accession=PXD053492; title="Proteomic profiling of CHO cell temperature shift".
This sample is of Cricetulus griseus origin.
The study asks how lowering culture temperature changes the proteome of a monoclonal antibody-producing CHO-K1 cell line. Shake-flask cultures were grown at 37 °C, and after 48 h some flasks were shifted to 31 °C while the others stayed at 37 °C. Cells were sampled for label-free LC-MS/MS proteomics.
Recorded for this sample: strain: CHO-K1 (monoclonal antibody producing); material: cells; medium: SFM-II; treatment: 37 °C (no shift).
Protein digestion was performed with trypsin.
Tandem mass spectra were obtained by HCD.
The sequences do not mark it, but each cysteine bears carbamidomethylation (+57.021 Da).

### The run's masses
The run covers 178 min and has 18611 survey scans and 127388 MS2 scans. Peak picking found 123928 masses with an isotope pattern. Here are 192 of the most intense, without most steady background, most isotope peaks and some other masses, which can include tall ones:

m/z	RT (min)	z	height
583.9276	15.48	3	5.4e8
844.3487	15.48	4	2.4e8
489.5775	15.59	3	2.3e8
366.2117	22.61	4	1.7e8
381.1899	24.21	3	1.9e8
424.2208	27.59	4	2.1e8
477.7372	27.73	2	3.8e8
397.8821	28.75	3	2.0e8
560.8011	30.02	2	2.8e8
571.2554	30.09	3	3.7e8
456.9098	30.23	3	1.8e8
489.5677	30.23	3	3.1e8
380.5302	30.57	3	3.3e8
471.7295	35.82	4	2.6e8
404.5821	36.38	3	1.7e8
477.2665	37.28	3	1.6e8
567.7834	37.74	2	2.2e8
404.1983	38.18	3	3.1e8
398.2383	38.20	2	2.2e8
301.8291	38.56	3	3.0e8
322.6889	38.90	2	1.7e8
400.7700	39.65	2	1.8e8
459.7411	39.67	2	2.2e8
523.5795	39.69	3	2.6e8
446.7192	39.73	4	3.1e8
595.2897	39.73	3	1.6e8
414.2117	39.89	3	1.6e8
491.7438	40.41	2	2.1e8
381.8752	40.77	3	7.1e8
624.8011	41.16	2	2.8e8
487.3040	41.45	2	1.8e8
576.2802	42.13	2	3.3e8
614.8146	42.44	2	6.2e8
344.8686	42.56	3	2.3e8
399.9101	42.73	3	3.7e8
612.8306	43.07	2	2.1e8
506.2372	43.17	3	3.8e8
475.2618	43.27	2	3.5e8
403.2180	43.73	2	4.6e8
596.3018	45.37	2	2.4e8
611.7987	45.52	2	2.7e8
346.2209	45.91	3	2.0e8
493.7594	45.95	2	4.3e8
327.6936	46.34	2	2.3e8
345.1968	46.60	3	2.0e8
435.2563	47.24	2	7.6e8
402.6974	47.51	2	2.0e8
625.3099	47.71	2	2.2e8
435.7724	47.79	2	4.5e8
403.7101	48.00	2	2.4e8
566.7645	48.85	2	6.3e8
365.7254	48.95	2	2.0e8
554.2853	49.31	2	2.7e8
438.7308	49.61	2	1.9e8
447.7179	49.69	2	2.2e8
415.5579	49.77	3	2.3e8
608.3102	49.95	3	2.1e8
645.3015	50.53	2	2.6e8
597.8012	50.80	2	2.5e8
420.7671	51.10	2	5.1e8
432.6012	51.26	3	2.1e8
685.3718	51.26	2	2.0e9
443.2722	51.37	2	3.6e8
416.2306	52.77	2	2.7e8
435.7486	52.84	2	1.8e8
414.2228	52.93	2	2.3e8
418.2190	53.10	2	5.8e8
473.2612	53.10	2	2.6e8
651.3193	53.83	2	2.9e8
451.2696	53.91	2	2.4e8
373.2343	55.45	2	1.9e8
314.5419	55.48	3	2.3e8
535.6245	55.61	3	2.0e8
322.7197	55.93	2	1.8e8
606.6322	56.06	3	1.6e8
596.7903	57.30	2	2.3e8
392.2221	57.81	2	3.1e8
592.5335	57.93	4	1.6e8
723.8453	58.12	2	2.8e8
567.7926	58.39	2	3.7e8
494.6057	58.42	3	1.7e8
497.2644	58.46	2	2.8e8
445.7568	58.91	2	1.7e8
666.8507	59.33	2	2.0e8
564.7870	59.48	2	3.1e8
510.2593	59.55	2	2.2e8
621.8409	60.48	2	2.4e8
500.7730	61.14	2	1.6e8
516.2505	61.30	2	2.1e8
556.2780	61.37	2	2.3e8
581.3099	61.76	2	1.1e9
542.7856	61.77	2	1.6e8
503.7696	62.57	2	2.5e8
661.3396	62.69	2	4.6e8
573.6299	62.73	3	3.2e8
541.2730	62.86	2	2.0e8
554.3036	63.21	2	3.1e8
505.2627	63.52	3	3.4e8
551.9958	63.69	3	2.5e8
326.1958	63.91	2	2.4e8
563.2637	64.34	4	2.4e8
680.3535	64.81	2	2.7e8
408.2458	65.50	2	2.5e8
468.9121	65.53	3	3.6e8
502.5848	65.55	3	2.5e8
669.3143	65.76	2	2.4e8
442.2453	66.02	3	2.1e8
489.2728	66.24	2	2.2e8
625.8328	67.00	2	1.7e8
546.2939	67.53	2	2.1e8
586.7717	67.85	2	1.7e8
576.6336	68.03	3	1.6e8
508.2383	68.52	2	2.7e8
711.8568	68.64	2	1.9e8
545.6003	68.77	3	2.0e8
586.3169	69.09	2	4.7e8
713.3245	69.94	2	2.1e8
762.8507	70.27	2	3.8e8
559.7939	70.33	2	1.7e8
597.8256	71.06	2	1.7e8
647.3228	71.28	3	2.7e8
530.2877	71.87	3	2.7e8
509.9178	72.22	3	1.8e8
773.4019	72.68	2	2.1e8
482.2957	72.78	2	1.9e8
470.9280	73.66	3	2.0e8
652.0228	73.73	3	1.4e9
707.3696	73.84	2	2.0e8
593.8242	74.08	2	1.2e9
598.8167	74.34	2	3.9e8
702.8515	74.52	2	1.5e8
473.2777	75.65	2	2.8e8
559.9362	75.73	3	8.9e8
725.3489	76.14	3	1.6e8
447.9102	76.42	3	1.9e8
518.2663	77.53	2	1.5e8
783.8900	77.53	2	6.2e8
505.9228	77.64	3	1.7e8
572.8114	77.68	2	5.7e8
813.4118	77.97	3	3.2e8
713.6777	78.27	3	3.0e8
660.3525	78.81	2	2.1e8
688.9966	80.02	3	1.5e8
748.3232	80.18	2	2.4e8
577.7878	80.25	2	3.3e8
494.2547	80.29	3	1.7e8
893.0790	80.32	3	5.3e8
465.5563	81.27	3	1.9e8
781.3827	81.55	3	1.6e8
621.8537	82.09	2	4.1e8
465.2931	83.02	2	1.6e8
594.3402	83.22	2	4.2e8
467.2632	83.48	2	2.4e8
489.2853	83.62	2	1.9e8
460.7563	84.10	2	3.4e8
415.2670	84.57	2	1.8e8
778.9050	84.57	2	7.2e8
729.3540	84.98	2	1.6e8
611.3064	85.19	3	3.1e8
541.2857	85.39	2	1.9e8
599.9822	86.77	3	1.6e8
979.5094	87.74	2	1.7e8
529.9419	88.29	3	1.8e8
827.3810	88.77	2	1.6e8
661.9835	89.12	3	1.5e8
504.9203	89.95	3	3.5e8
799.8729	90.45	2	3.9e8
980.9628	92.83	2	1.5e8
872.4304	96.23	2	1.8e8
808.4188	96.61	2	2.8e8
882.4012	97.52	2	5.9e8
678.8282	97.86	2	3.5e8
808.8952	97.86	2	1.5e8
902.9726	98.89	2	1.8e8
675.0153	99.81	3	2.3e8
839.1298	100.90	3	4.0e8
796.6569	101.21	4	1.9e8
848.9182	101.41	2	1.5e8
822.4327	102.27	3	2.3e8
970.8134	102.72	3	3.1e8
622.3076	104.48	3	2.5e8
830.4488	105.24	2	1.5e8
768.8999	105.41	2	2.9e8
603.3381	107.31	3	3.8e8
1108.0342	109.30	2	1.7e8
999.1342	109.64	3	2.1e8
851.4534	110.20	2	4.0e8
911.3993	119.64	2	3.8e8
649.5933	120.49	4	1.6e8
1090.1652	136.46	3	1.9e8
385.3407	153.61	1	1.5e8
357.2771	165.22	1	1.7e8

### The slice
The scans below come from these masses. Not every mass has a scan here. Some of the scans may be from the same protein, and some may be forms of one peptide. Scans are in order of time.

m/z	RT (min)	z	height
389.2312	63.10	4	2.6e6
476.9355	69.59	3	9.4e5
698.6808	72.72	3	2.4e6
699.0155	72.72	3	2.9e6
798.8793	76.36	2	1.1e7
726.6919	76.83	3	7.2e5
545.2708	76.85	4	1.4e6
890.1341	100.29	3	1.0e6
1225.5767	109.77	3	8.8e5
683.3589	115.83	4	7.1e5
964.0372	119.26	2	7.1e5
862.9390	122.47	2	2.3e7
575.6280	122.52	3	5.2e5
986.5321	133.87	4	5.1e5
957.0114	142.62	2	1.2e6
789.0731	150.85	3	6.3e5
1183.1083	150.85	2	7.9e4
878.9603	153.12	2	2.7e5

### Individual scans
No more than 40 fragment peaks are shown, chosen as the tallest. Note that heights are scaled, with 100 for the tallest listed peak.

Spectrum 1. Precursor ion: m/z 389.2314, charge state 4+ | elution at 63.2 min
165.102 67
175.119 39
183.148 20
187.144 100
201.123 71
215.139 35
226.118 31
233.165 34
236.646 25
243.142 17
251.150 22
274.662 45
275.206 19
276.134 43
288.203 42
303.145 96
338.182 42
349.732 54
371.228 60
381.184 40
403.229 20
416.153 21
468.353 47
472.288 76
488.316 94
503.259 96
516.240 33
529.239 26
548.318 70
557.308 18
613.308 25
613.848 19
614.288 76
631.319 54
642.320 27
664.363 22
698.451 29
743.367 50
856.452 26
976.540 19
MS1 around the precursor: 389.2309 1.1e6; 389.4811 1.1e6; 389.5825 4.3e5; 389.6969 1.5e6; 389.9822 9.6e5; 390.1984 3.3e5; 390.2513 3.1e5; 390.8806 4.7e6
Annotated peaks: 275.206: y2+ +KK; 488.316: y4+ +VN; 698.451: y6+ +PI; 349.732: y6++; 976.540: y8+ +YD; 557.308: y9++ +H; 613.848: y10++ +L; 215.139: b2+ +LT; 856.452: b7+; 187.144: a2+; 416.153: int HYD; 529.239: int LHYD
Possible peptides:
#1 LTLLHYDPIVNKK 0.99
Source protein: Large ribosomal subunit protein bL33m (Mrpl33, A0A8C2N140)

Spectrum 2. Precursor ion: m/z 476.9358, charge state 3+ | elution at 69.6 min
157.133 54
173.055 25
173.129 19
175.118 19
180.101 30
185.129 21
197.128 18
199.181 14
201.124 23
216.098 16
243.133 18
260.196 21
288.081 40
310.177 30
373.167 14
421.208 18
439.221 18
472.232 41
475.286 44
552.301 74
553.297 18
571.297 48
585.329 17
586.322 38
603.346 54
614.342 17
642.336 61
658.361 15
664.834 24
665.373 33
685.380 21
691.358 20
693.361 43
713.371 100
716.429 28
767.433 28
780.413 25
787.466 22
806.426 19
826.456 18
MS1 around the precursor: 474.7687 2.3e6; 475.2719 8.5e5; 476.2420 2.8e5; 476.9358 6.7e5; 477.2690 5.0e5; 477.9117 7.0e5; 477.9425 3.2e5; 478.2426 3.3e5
Annotated peaks: 260.196: y2+ +LK; 475.286: y4+ +SQ; 603.346: y5+ +Q; 716.429: y6+ +L; 787.466: y7+ +A; 472.232: b3+ +RWE; 571.297: b4+ +V; 642.336: b5+ +A; 713.371: b6+ +A; 826.456: b7+ +L; 585.329: y5-H2O+; 586.322: y5-NH3+; 614.342: a5+; 685.380: a6+; 157.133: int AL-CO; 185.129: int AL; 216.098: int QS
Possible peptides:
#1 RWEVAALQSQLK 0.99
Source protein: Cytochrome b-c1 complex subunit 2, mitochondrial (LOC100750822, G3IGA2)

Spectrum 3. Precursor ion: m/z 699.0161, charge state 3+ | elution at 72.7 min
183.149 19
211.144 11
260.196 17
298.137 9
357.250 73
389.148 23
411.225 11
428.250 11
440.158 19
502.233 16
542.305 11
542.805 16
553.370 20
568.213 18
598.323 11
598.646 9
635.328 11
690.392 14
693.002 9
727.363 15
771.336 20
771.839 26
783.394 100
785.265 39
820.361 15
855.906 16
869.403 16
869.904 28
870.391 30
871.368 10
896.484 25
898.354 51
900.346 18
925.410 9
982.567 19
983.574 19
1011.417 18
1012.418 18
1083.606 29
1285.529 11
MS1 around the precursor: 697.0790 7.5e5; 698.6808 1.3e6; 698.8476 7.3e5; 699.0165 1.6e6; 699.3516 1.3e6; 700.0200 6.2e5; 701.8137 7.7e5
Annotated peaks: no assignments
Possible peptides: no peptide assigned

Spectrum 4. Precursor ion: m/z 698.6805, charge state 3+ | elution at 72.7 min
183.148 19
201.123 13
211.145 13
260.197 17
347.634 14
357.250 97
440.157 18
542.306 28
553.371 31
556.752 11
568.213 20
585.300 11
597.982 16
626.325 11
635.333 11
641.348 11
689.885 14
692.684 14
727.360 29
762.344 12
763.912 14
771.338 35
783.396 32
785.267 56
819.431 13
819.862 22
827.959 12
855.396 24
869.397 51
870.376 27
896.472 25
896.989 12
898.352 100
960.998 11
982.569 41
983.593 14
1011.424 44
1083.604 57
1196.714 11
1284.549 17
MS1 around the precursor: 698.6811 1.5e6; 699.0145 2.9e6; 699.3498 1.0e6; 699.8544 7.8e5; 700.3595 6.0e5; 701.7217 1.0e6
Annotated peaks: 260.197: y2+ +LK; 357.250: y3+ +P; 553.371: y5+ +PV; 982.569: y9+; 1083.604: y10+ +T; 542.306: y10++; 763.912: y14++; 827.959: y15++ +Q; 896.472: y16++ +H; 597.982: y16+++; 960.998: y17++ +E; 440.157: b3+ +(+42.01)-MEH; 568.213: b4+ +Q; 785.267: b6+ +CG; 898.352: b7+ +L; 1011.424: b8+ +I; 556.752: b9++ +T; 1284.549: b11+ +GD; 771.338: b13++ +KE; 819.862: b14++ +P; 869.397: b15++ +V; 819.431: y15-NH3++; 762.344: b13-H2O++; 692.684: precursor-H2O+++; 183.148: int PL-CO; 211.145: int PL
Possible peptides:
#1 (+42.01)-MEHQCGLITGDKEPVPLK 0.99
Source protein: von Willebrand factor A domain-containing protein 5A (I79_021281, G3IC91)

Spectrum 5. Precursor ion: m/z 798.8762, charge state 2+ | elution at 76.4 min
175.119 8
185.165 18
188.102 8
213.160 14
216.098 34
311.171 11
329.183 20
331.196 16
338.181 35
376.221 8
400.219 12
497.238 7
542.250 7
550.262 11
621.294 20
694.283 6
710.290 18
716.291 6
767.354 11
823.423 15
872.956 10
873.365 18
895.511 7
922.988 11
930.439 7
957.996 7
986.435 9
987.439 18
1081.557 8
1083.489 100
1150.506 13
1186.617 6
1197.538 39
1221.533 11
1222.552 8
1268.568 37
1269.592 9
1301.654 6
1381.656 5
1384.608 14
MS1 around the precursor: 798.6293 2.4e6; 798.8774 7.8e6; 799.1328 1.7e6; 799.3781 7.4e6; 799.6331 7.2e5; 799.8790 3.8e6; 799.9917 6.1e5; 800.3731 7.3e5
Annotated peaks: 175.119: y1+ +R; 338.181: y2+ +Y; 550.262: y4+ +PD; 710.290: y5+ +C; 873.365: y6+ +Y; 986.435: y7+ +L; 1083.489: y8+ +P; 542.250: y8++; 1197.538: y9+ +N; 1268.568: y10+ +A; 1381.656: y11+ +L; 216.098: b2+ +NT; 329.183: b3+ +L; 400.219: b4+ +A; 311.171: b3-H2O+; 497.238: b5-NH3+; 188.102: a2+
Possible peptides:
#1 NTLANPLYCPDYR 0.99
Source protein: Cytochrome b-c1 complex subunit 2, mitochondrial (LOC100750822, G3IGA2)

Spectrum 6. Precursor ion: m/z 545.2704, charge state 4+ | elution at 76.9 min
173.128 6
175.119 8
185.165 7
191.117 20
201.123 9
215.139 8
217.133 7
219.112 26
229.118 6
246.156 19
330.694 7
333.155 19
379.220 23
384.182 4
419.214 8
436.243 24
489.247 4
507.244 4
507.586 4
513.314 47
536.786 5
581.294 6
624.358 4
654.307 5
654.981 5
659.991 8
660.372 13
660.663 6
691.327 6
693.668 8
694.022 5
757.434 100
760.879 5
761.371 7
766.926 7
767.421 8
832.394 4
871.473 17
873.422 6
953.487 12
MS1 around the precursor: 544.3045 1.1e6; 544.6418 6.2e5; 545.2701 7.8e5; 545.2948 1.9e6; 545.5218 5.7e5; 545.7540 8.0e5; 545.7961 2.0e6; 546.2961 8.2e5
Annotated peaks: 175.119: y1+ +R; 246.156: y2+ +A; 581.294: y5+ +FTS; 832.394: y7+ +NH; 760.879: y12++; 507.586: y12+++; 659.991: y16+++; 693.668: y17+++ +T; 201.123: b2+ +VT; 173.128: a2+
Possible peptides:
#1 VTSEQLHYFIQNHFTSAR 0.90
Source protein: Cytochrome b-c1 complex subunit 2, mitochondrial (LOC100750822, G3IGA2)
Further peaks fit a co-eluting peptide: FANPFPAAVR (2+), giving 219.112: b2+; 333.155: b3+; 513.314: y5+; 757.434: y7+; 871.473: y8+

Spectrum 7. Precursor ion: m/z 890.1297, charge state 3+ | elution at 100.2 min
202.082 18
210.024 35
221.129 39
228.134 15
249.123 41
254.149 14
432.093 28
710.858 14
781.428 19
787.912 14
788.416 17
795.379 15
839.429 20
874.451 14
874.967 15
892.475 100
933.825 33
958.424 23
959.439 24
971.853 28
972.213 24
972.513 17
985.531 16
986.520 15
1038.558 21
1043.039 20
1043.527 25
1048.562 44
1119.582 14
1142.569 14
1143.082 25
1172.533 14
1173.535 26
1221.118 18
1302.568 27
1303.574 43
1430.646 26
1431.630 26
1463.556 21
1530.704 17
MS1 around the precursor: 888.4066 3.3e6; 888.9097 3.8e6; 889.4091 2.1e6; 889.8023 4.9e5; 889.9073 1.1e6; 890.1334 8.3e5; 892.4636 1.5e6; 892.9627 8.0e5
Annotated peaks: 892.475: y8+; 1048.562: y10+ +GV; 1221.118: y23++; 710.858: b13++; 839.429: b16++ +SLG
Possible peptides:
#1 KVVDN(+0.98)TTAKEFADSLGVPFLETSAK 0.50
#2 other 0.50
Source protein: a variant or close relative of small monomeric GTPase (Rab1a, A0A3L7IMK5), if the peptide is right

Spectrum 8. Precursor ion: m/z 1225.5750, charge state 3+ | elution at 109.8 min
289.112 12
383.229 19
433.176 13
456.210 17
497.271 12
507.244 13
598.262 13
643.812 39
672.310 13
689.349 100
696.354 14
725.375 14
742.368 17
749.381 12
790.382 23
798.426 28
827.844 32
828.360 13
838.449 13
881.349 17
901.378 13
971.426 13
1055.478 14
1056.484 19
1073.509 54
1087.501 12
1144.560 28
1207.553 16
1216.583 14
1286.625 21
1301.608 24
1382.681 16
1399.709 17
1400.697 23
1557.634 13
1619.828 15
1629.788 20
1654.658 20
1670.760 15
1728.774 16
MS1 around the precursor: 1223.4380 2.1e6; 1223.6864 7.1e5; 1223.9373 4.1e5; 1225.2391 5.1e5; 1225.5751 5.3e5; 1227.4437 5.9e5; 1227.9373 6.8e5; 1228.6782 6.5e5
Annotated peaks: 689.349: y7+; 790.382: y8+ +T; 1073.509: y11+ +PDA; 1144.560: y12+ +A; 1670.760: y16+; 725.375: b8+; 1286.625: b14+; 1399.709: b15+ +L; 1629.788: b17+ +TE; 289.112: y3-H2O+; 672.310: y7-NH3+; 1056.484: y11-NH3+; 1382.681: b15-NH3+; 383.229: int PTLA; 497.271: int PTLAN; 598.262: int PDWQA
Possible peptides:
#1 SPAGPTTLTSSSQALTETQSGPDWQAPDATPTLANSS isolated at M+2 0.85
#2 other 0.15
Source protein: Glycogen synthase kinase-3 alpha isoform X2 (Gsk3a, A0A9J7H545)

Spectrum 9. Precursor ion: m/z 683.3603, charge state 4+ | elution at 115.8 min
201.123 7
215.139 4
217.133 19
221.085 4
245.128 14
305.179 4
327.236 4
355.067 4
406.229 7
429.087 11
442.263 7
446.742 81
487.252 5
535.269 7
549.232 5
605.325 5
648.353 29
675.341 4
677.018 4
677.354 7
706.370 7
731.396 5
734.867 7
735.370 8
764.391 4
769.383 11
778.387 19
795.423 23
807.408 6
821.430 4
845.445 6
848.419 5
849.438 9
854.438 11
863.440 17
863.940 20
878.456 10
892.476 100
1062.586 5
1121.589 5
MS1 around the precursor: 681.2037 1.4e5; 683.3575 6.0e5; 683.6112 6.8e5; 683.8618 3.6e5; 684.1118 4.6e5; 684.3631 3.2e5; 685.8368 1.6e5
Annotated peaks: 305.179: y3+ +SAK; 406.229: y4+ +T; 535.269: y5+ +E; 648.353: y6+ +L; 795.423: y7+ +F; 892.476: y8+ +P; 446.742: y8++; 1062.586: y10+ +GI; 327.236: b3+ +KVV; 442.263: b4+ +D; 605.325: b5+ +Y; 706.370: b6+ +T; 878.456: b8+ +TA; 677.354: b12++; 734.867: b13++ +D; 778.387: b14++ +S; 863.440: b16++ +LG; 201.123: y2-NH3+; 769.383: b14-H2O++; 854.438: b16-H2O++; 217.133: int PF-CO; 245.128: int PF; 487.252: int PFLE; 735.370: b13++ M+1; 863.940: b16++ M+1
Possible peptides:
#1 KVVDYTTAKEFADSLGIPFLETSAK 0.99
Source protein: small monomeric GTPase (Rab1a, A0A3L7IMK5)

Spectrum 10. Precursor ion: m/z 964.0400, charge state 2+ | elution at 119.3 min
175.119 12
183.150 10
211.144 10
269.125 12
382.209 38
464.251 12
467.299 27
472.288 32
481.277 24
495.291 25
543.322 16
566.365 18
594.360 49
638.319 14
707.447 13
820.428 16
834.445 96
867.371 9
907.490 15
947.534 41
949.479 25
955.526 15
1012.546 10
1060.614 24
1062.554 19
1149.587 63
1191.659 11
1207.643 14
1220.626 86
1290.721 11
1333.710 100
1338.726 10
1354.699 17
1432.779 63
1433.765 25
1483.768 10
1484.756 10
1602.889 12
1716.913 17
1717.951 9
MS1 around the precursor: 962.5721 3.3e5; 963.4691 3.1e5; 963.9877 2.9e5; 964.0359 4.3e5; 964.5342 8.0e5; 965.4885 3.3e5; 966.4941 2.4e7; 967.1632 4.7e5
Annotated peaks: 175.119: y1+ +R; 472.288: y4+ +PLS; 543.322: y5+ +A; 820.428: y7+ +NY; 949.479: y8+ +E; 1062.554: y9+ +L; 1149.587: y10+ +S; 1220.626: y11+ +A; 1333.710: y12+ +I; 1432.779: y13+ +V; 1602.889: y15+ +GL; 1716.913: y16+ +N; 907.490: y17++ +P; 211.144: b2+ +LP; 382.209: b4+ +NG; 495.291: b5+ +L; 594.360: b6+ +V; 707.447: b7+ +I; 183.150: a2+; 467.299: a5+; 566.365: a6+; 955.526: precursor-NH3++; 269.125: int PNG; 481.277: int PNGLV
Possible peptides:
#1 LPNGLVIASLENYAPLSR 0.90
Source protein: Cytochrome b-c1 complex subunit 2, mitochondrial (LOC100750822, G3IGA2)
Further peaks fit a co-eluting peptide: LAM(+15.99)QEFMILPVGASTFR (2+), giving 834.445: y8+; 867.371: b7+; 947.534: y9+; 1060.614: y10+; 1191.659: y11+; 1338.726: y12+

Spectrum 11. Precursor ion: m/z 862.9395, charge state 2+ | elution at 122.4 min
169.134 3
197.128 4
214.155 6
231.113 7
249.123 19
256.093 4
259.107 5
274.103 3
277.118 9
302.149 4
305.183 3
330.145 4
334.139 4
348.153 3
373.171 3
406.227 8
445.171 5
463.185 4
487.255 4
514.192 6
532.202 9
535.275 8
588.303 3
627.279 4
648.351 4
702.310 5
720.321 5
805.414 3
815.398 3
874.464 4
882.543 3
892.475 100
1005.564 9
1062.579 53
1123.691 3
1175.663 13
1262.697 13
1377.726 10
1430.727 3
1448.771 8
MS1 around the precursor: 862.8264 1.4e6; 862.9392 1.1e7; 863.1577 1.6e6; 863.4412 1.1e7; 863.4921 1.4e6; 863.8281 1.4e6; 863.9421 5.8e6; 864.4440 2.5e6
Relative to scan 9, this peptide measures about 1005.55 Da lighter. Shared peaks include that scan's y3+, y4+, y5+, y6+, y8+ and y10+.
Annotated peaks: 305.183: y3+ +SAK; 406.227: y4+ +T; 535.275: y5+ +E; 648.351: y6+ +L; 892.475: y8+ +PF; 1005.564: y9+ +I; 1062.579: y10+ +G; 1175.663: y11+ +L; 1262.697: y12+ +S; 1377.726: y13+ +D; 1448.771: y14+ +A; 277.118: b2+ +EF; 348.153: b3+ +A; 463.185: b4+ +D; 720.321: b7+ +SLG; 874.464: y8-H2O+; 1430.727: y14-H2O+; 259.107: b2-H2O+; 330.145: b3-H2O+; 445.171: b4-H2O+; 532.202: b5-H2O+; 702.310: b7-H2O+; 815.398: b8-H2O+; 249.123: a2+; 256.093: int ADS-H2O; 274.103: int ADS; 334.139: int FAD; 373.171: int DSLG; 487.255: int PFLE; 588.303: int PFLET
Possible peptides:
#1 EFADSLGIPFLETSAK 0.99
Source protein: small monomeric GTPase (Rab1a, A0A3L7IMK5)

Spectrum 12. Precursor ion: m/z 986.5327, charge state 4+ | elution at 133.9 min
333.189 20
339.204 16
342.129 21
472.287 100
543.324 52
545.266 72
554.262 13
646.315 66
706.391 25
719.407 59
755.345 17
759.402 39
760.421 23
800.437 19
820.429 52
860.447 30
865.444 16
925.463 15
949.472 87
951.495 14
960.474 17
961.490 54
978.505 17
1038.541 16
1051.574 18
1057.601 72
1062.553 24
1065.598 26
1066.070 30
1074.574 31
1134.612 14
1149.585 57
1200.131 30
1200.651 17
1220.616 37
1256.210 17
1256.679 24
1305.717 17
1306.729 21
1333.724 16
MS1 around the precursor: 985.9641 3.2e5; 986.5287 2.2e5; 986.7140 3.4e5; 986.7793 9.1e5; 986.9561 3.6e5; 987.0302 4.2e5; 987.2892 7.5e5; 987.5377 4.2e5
Relative to scan 10, the neutral mass is about 2016.04 Da heavier. Recurring here: that scan's y4+, y5+, y7+, y8+, y9+, y10+, y11+ and y12+.
Annotated peaks: 472.287: y4+; 543.324: y5+ +A; 706.391: y6+ +Y; 820.429: y7+ +N; 949.472: y8+ +E; 1062.553: y9+ +L; 1149.585: y10+ +S; 1220.616: y11+ +A; 1333.724: y12+ +I; 719.407: b8+; 1057.601: b11+ +PLQ; 1305.717: b25++; 339.204: int PLQ; 342.129: int PED
Possible peptides:
#1 TPVPPAGVPLQPEDLEFTKLPNGLVIASLENYAPLSR 0.90
Source protein: Cytochrome b-c1 complex subunit 2, mitochondrial (LOC100750822, G3IGA2)

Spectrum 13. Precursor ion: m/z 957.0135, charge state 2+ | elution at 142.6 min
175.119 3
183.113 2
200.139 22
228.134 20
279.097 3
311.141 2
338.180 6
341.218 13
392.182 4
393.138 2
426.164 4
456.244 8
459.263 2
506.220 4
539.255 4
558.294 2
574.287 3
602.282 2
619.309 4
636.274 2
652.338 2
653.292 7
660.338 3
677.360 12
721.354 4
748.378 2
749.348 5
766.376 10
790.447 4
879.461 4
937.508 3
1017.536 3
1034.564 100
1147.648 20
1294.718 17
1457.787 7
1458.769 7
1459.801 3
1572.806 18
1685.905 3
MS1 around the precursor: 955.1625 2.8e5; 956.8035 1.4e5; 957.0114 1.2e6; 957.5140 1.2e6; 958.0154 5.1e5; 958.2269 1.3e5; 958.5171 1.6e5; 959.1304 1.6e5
Annotated peaks: 175.119: y1+ +R; 338.180: y2+ +Y; 677.360: y5+ +PLE; 790.447: y6+ +L; 937.508: y7+ +F; 1034.564: y8+ +P; 1147.648: y9+ +I; 1294.718: y10+ +F; 1457.787: y11+ +Y; 1572.806: y12+ +D; 1685.905: y13+ +I; 228.134: b2+ +NL; 341.218: b3+ +I; 456.244: b4+ +D; 619.309: b5+ +Y; 766.376: b6+ +F; 879.461: b7+ +I; 660.338: y5-NH3+; 1017.536: y8-NH3+; 602.282: b5-NH3+; 749.348: b6-NH3+; 200.139: a2+; 279.097: int DY; 311.141: int YF; 392.182: int IDY; 426.164: int DYF
Possible peptides:
#1 NLIDYFIPFLPLEYR 0.99
Source protein: Torsin (Tor1b, A0A8C2N1C1)

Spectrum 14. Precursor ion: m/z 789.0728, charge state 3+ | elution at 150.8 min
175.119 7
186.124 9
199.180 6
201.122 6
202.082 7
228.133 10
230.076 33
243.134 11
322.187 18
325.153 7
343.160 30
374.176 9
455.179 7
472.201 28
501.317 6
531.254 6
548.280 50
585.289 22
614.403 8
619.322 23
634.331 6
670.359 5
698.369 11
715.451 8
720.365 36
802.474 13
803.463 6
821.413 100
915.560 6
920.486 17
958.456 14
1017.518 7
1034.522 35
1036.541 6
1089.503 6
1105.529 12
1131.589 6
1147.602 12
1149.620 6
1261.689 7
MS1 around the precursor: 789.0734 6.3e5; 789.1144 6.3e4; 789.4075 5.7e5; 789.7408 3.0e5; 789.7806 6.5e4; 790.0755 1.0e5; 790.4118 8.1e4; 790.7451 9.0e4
Annotated peaks: 175.119: y1+ +R; 322.187: y2+ +F; 548.280: y4+ +PE; 619.322: y5+ +A; 720.365: y6+ +T; 821.413: y7+ +T; 920.486: y8+ +V; 1034.522: y9+ +N; 1147.602: y10+ +L; 230.076: b2+ +ND; 343.160: b3+ +I; 472.201: b4+ +E; 585.289: b5+ +I; 698.369: b6+ +L; 958.456: b8+ +ME; 1105.529: b9+ +F; 531.254: y4-NH3+; 325.153: b3-H2O+; 455.179: b4-NH3+; 202.082: a2+; 201.122: int VT; 228.133: int LN; 243.134: int IE; 374.176: int LME
Possible peptides:
#1 NDIEILMEFLLNVTTAPEFR 0.99
Source protein: Cytochrome b-c1 complex subunit 2, mitochondrial (LOC100750822, G3IGA2)

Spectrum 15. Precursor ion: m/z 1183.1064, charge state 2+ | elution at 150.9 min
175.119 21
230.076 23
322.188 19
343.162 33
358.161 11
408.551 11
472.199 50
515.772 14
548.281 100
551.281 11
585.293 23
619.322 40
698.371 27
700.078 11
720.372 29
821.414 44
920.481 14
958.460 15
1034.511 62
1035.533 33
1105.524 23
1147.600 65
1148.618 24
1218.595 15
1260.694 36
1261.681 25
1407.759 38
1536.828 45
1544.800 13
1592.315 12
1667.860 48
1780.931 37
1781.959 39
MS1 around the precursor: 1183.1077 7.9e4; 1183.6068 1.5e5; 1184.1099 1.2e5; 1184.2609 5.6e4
The same neutral mass as scan 14, at another charge and at about the same time. The peaks in common include that scan's y2+, y4+, y5+, y6+, y7+, y8+, y9+ and y10+.
Annotated peaks: 175.119: y1+ +R; 322.188: y2+ +F; 548.281: y4+ +PE; 619.322: y5+ +A; 720.372: y6+ +T; 821.414: y7+ +T; 920.481: y8+ +V; 1034.511: y9+ +N; 1147.600: y10+ +L; 1260.694: y11+ +L; 1407.759: y12+ +F; 1536.828: y13+ +E; 1667.860: y14+ +M; 1780.931: y15+ +L; 230.076: b2+ +ND; 343.162: b3+ +I; 472.199: b4+ +E; 585.293: b5+ +I; 698.371: b6+ +L; 958.460: b8+ +ME; 1105.524: b9+ +F; 1218.595: b10+ +L; 1544.800: b13+ +LNV; 358.161: int DIE
Possible peptides:
#1 NDIEILMEFLLNVTTAPEFR 0.99
Source protein: Cytochrome b-c1 complex subunit 2, mitochondrial (LOC100750822, G3IGA2)

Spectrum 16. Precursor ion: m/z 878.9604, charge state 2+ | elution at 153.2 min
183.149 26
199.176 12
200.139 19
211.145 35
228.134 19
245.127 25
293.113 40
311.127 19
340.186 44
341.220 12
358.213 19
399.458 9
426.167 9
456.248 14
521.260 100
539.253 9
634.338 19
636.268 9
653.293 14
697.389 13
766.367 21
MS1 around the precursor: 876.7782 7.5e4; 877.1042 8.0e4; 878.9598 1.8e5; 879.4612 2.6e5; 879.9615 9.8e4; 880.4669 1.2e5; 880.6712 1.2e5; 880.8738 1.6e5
Compared with scan 13, the neutral mass is about 156.11 Da lighter. Recurring here: that scan's b2+, b3+, b4+ and b6+. Shifted by that mass: that scan's y5+ to 521.260 (y4+ here), y6+ to 634.338 (y5+ here).
Annotated peaks: 311.127: y2+ +EY; 521.260: y4+ +PL; 634.338: y5+ +L; 228.134: b2+ +NL; 341.220: b3+ +I; 456.248: b4+ +D; 766.367: b6+ +YF; 293.113: y2-H2O+; 200.139: a2+; 183.149: int IP-CO; 211.145: int IP; 245.127: int PF; 340.186: int PLE; 358.213: int FIP; 426.167: int DYF; 539.253: int IDYF; 697.389: int PFLPLE
Possible peptides:
#1 NLIDYFIPFLPLEY 0.99
Source protein: Torsin (Tor1b, A0A8C2N1C1)

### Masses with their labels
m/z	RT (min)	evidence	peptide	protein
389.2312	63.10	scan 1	LTLLHYDPIVNKK	Mrpl33
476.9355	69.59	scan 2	RWEVAALQSQLK	Cytochrome b-c1 complex subunit 2, mitochondrial (G3IGA2)
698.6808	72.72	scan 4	(+42.01)-MEHQCGLITGDKEPVPLK	von Willebrand factor A domain-containing protein 5A (G3IC91)
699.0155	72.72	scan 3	unassigned	-
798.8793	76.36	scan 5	NTLANPLYCPDYR	Cytochrome b-c1 complex subunit 2, mitochondrial (G3IGA2)
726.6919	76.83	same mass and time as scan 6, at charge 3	VTSEQLHYFIQNHFTSAR	Cytochrome b-c1 complex subunit 2, mitochondrial (G3IGA2)
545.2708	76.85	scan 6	VTSEQLHYFIQNHFTSAR	Cytochrome b-c1 complex subunit 2, mitochondrial (G3IGA2)
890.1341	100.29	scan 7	KVVDN(+0.98)TTAKEFADSLGVPFLETSAK (only a guess)	a variant or close relative of Rab1a, if the peptide is right
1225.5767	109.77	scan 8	SPAGPTTLTSSSQALTETQSGPDWQAPDATPTLANSS isolated at M+2	Gsk3a
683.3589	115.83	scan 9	KVVDYTTAKEFADSLGIPFLETSAK	Rab1a
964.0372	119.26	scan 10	LPNGLVIASLENYAPLSR	Cytochrome b-c1 complex subunit 2, mitochondrial (G3IGA2)
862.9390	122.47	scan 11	EFADSLGIPFLETSAK	Rab1a
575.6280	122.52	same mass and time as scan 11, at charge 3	EFADSLGIPFLETSAK	Rab1a
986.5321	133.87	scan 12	TPVPPAGVPLQPEDLEFTKLPNGLVIASLENYAPLSR	Cytochrome b-c1 complex subunit 2, mitochondrial (G3IGA2)
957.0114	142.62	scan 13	NLIDYFIPFLPLEYR	Tor1b
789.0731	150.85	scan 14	NDIEILMEFLLNVTTAPEFR	Cytochrome b-c1 complex subunit 2, mitochondrial (G3IGA2)
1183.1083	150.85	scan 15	NDIEILMEFLLNVTTAPEFR	Cytochrome b-c1 complex subunit 2, mitochondrial (G3IGA2)
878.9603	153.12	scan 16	NLIDYFIPFLPLEY	Tor1b

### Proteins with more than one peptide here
- Scans 2, 5, 6, 10, 12, 14 and 15: 6 peptides of Cytochrome b-c1 complex subunit 2, mitochondrial (LOC100750822, G3IGA2). These scans cover residues 24-60, 128-159, 184-196 and 200-217 of its 453 residues.
- Scans 9 and 11: 2 peptides of small monomeric GTPase (Rab1a, A0A3L7IMK5). These scans cover residues 132-156 of its 205 residues. Scan 7 may belong here too.
- Scans 13 and 16: 2 peptides of Torsin (Tor1b, A0A8C2N1C1). These scans cover residues 265-279 of its 333 residues.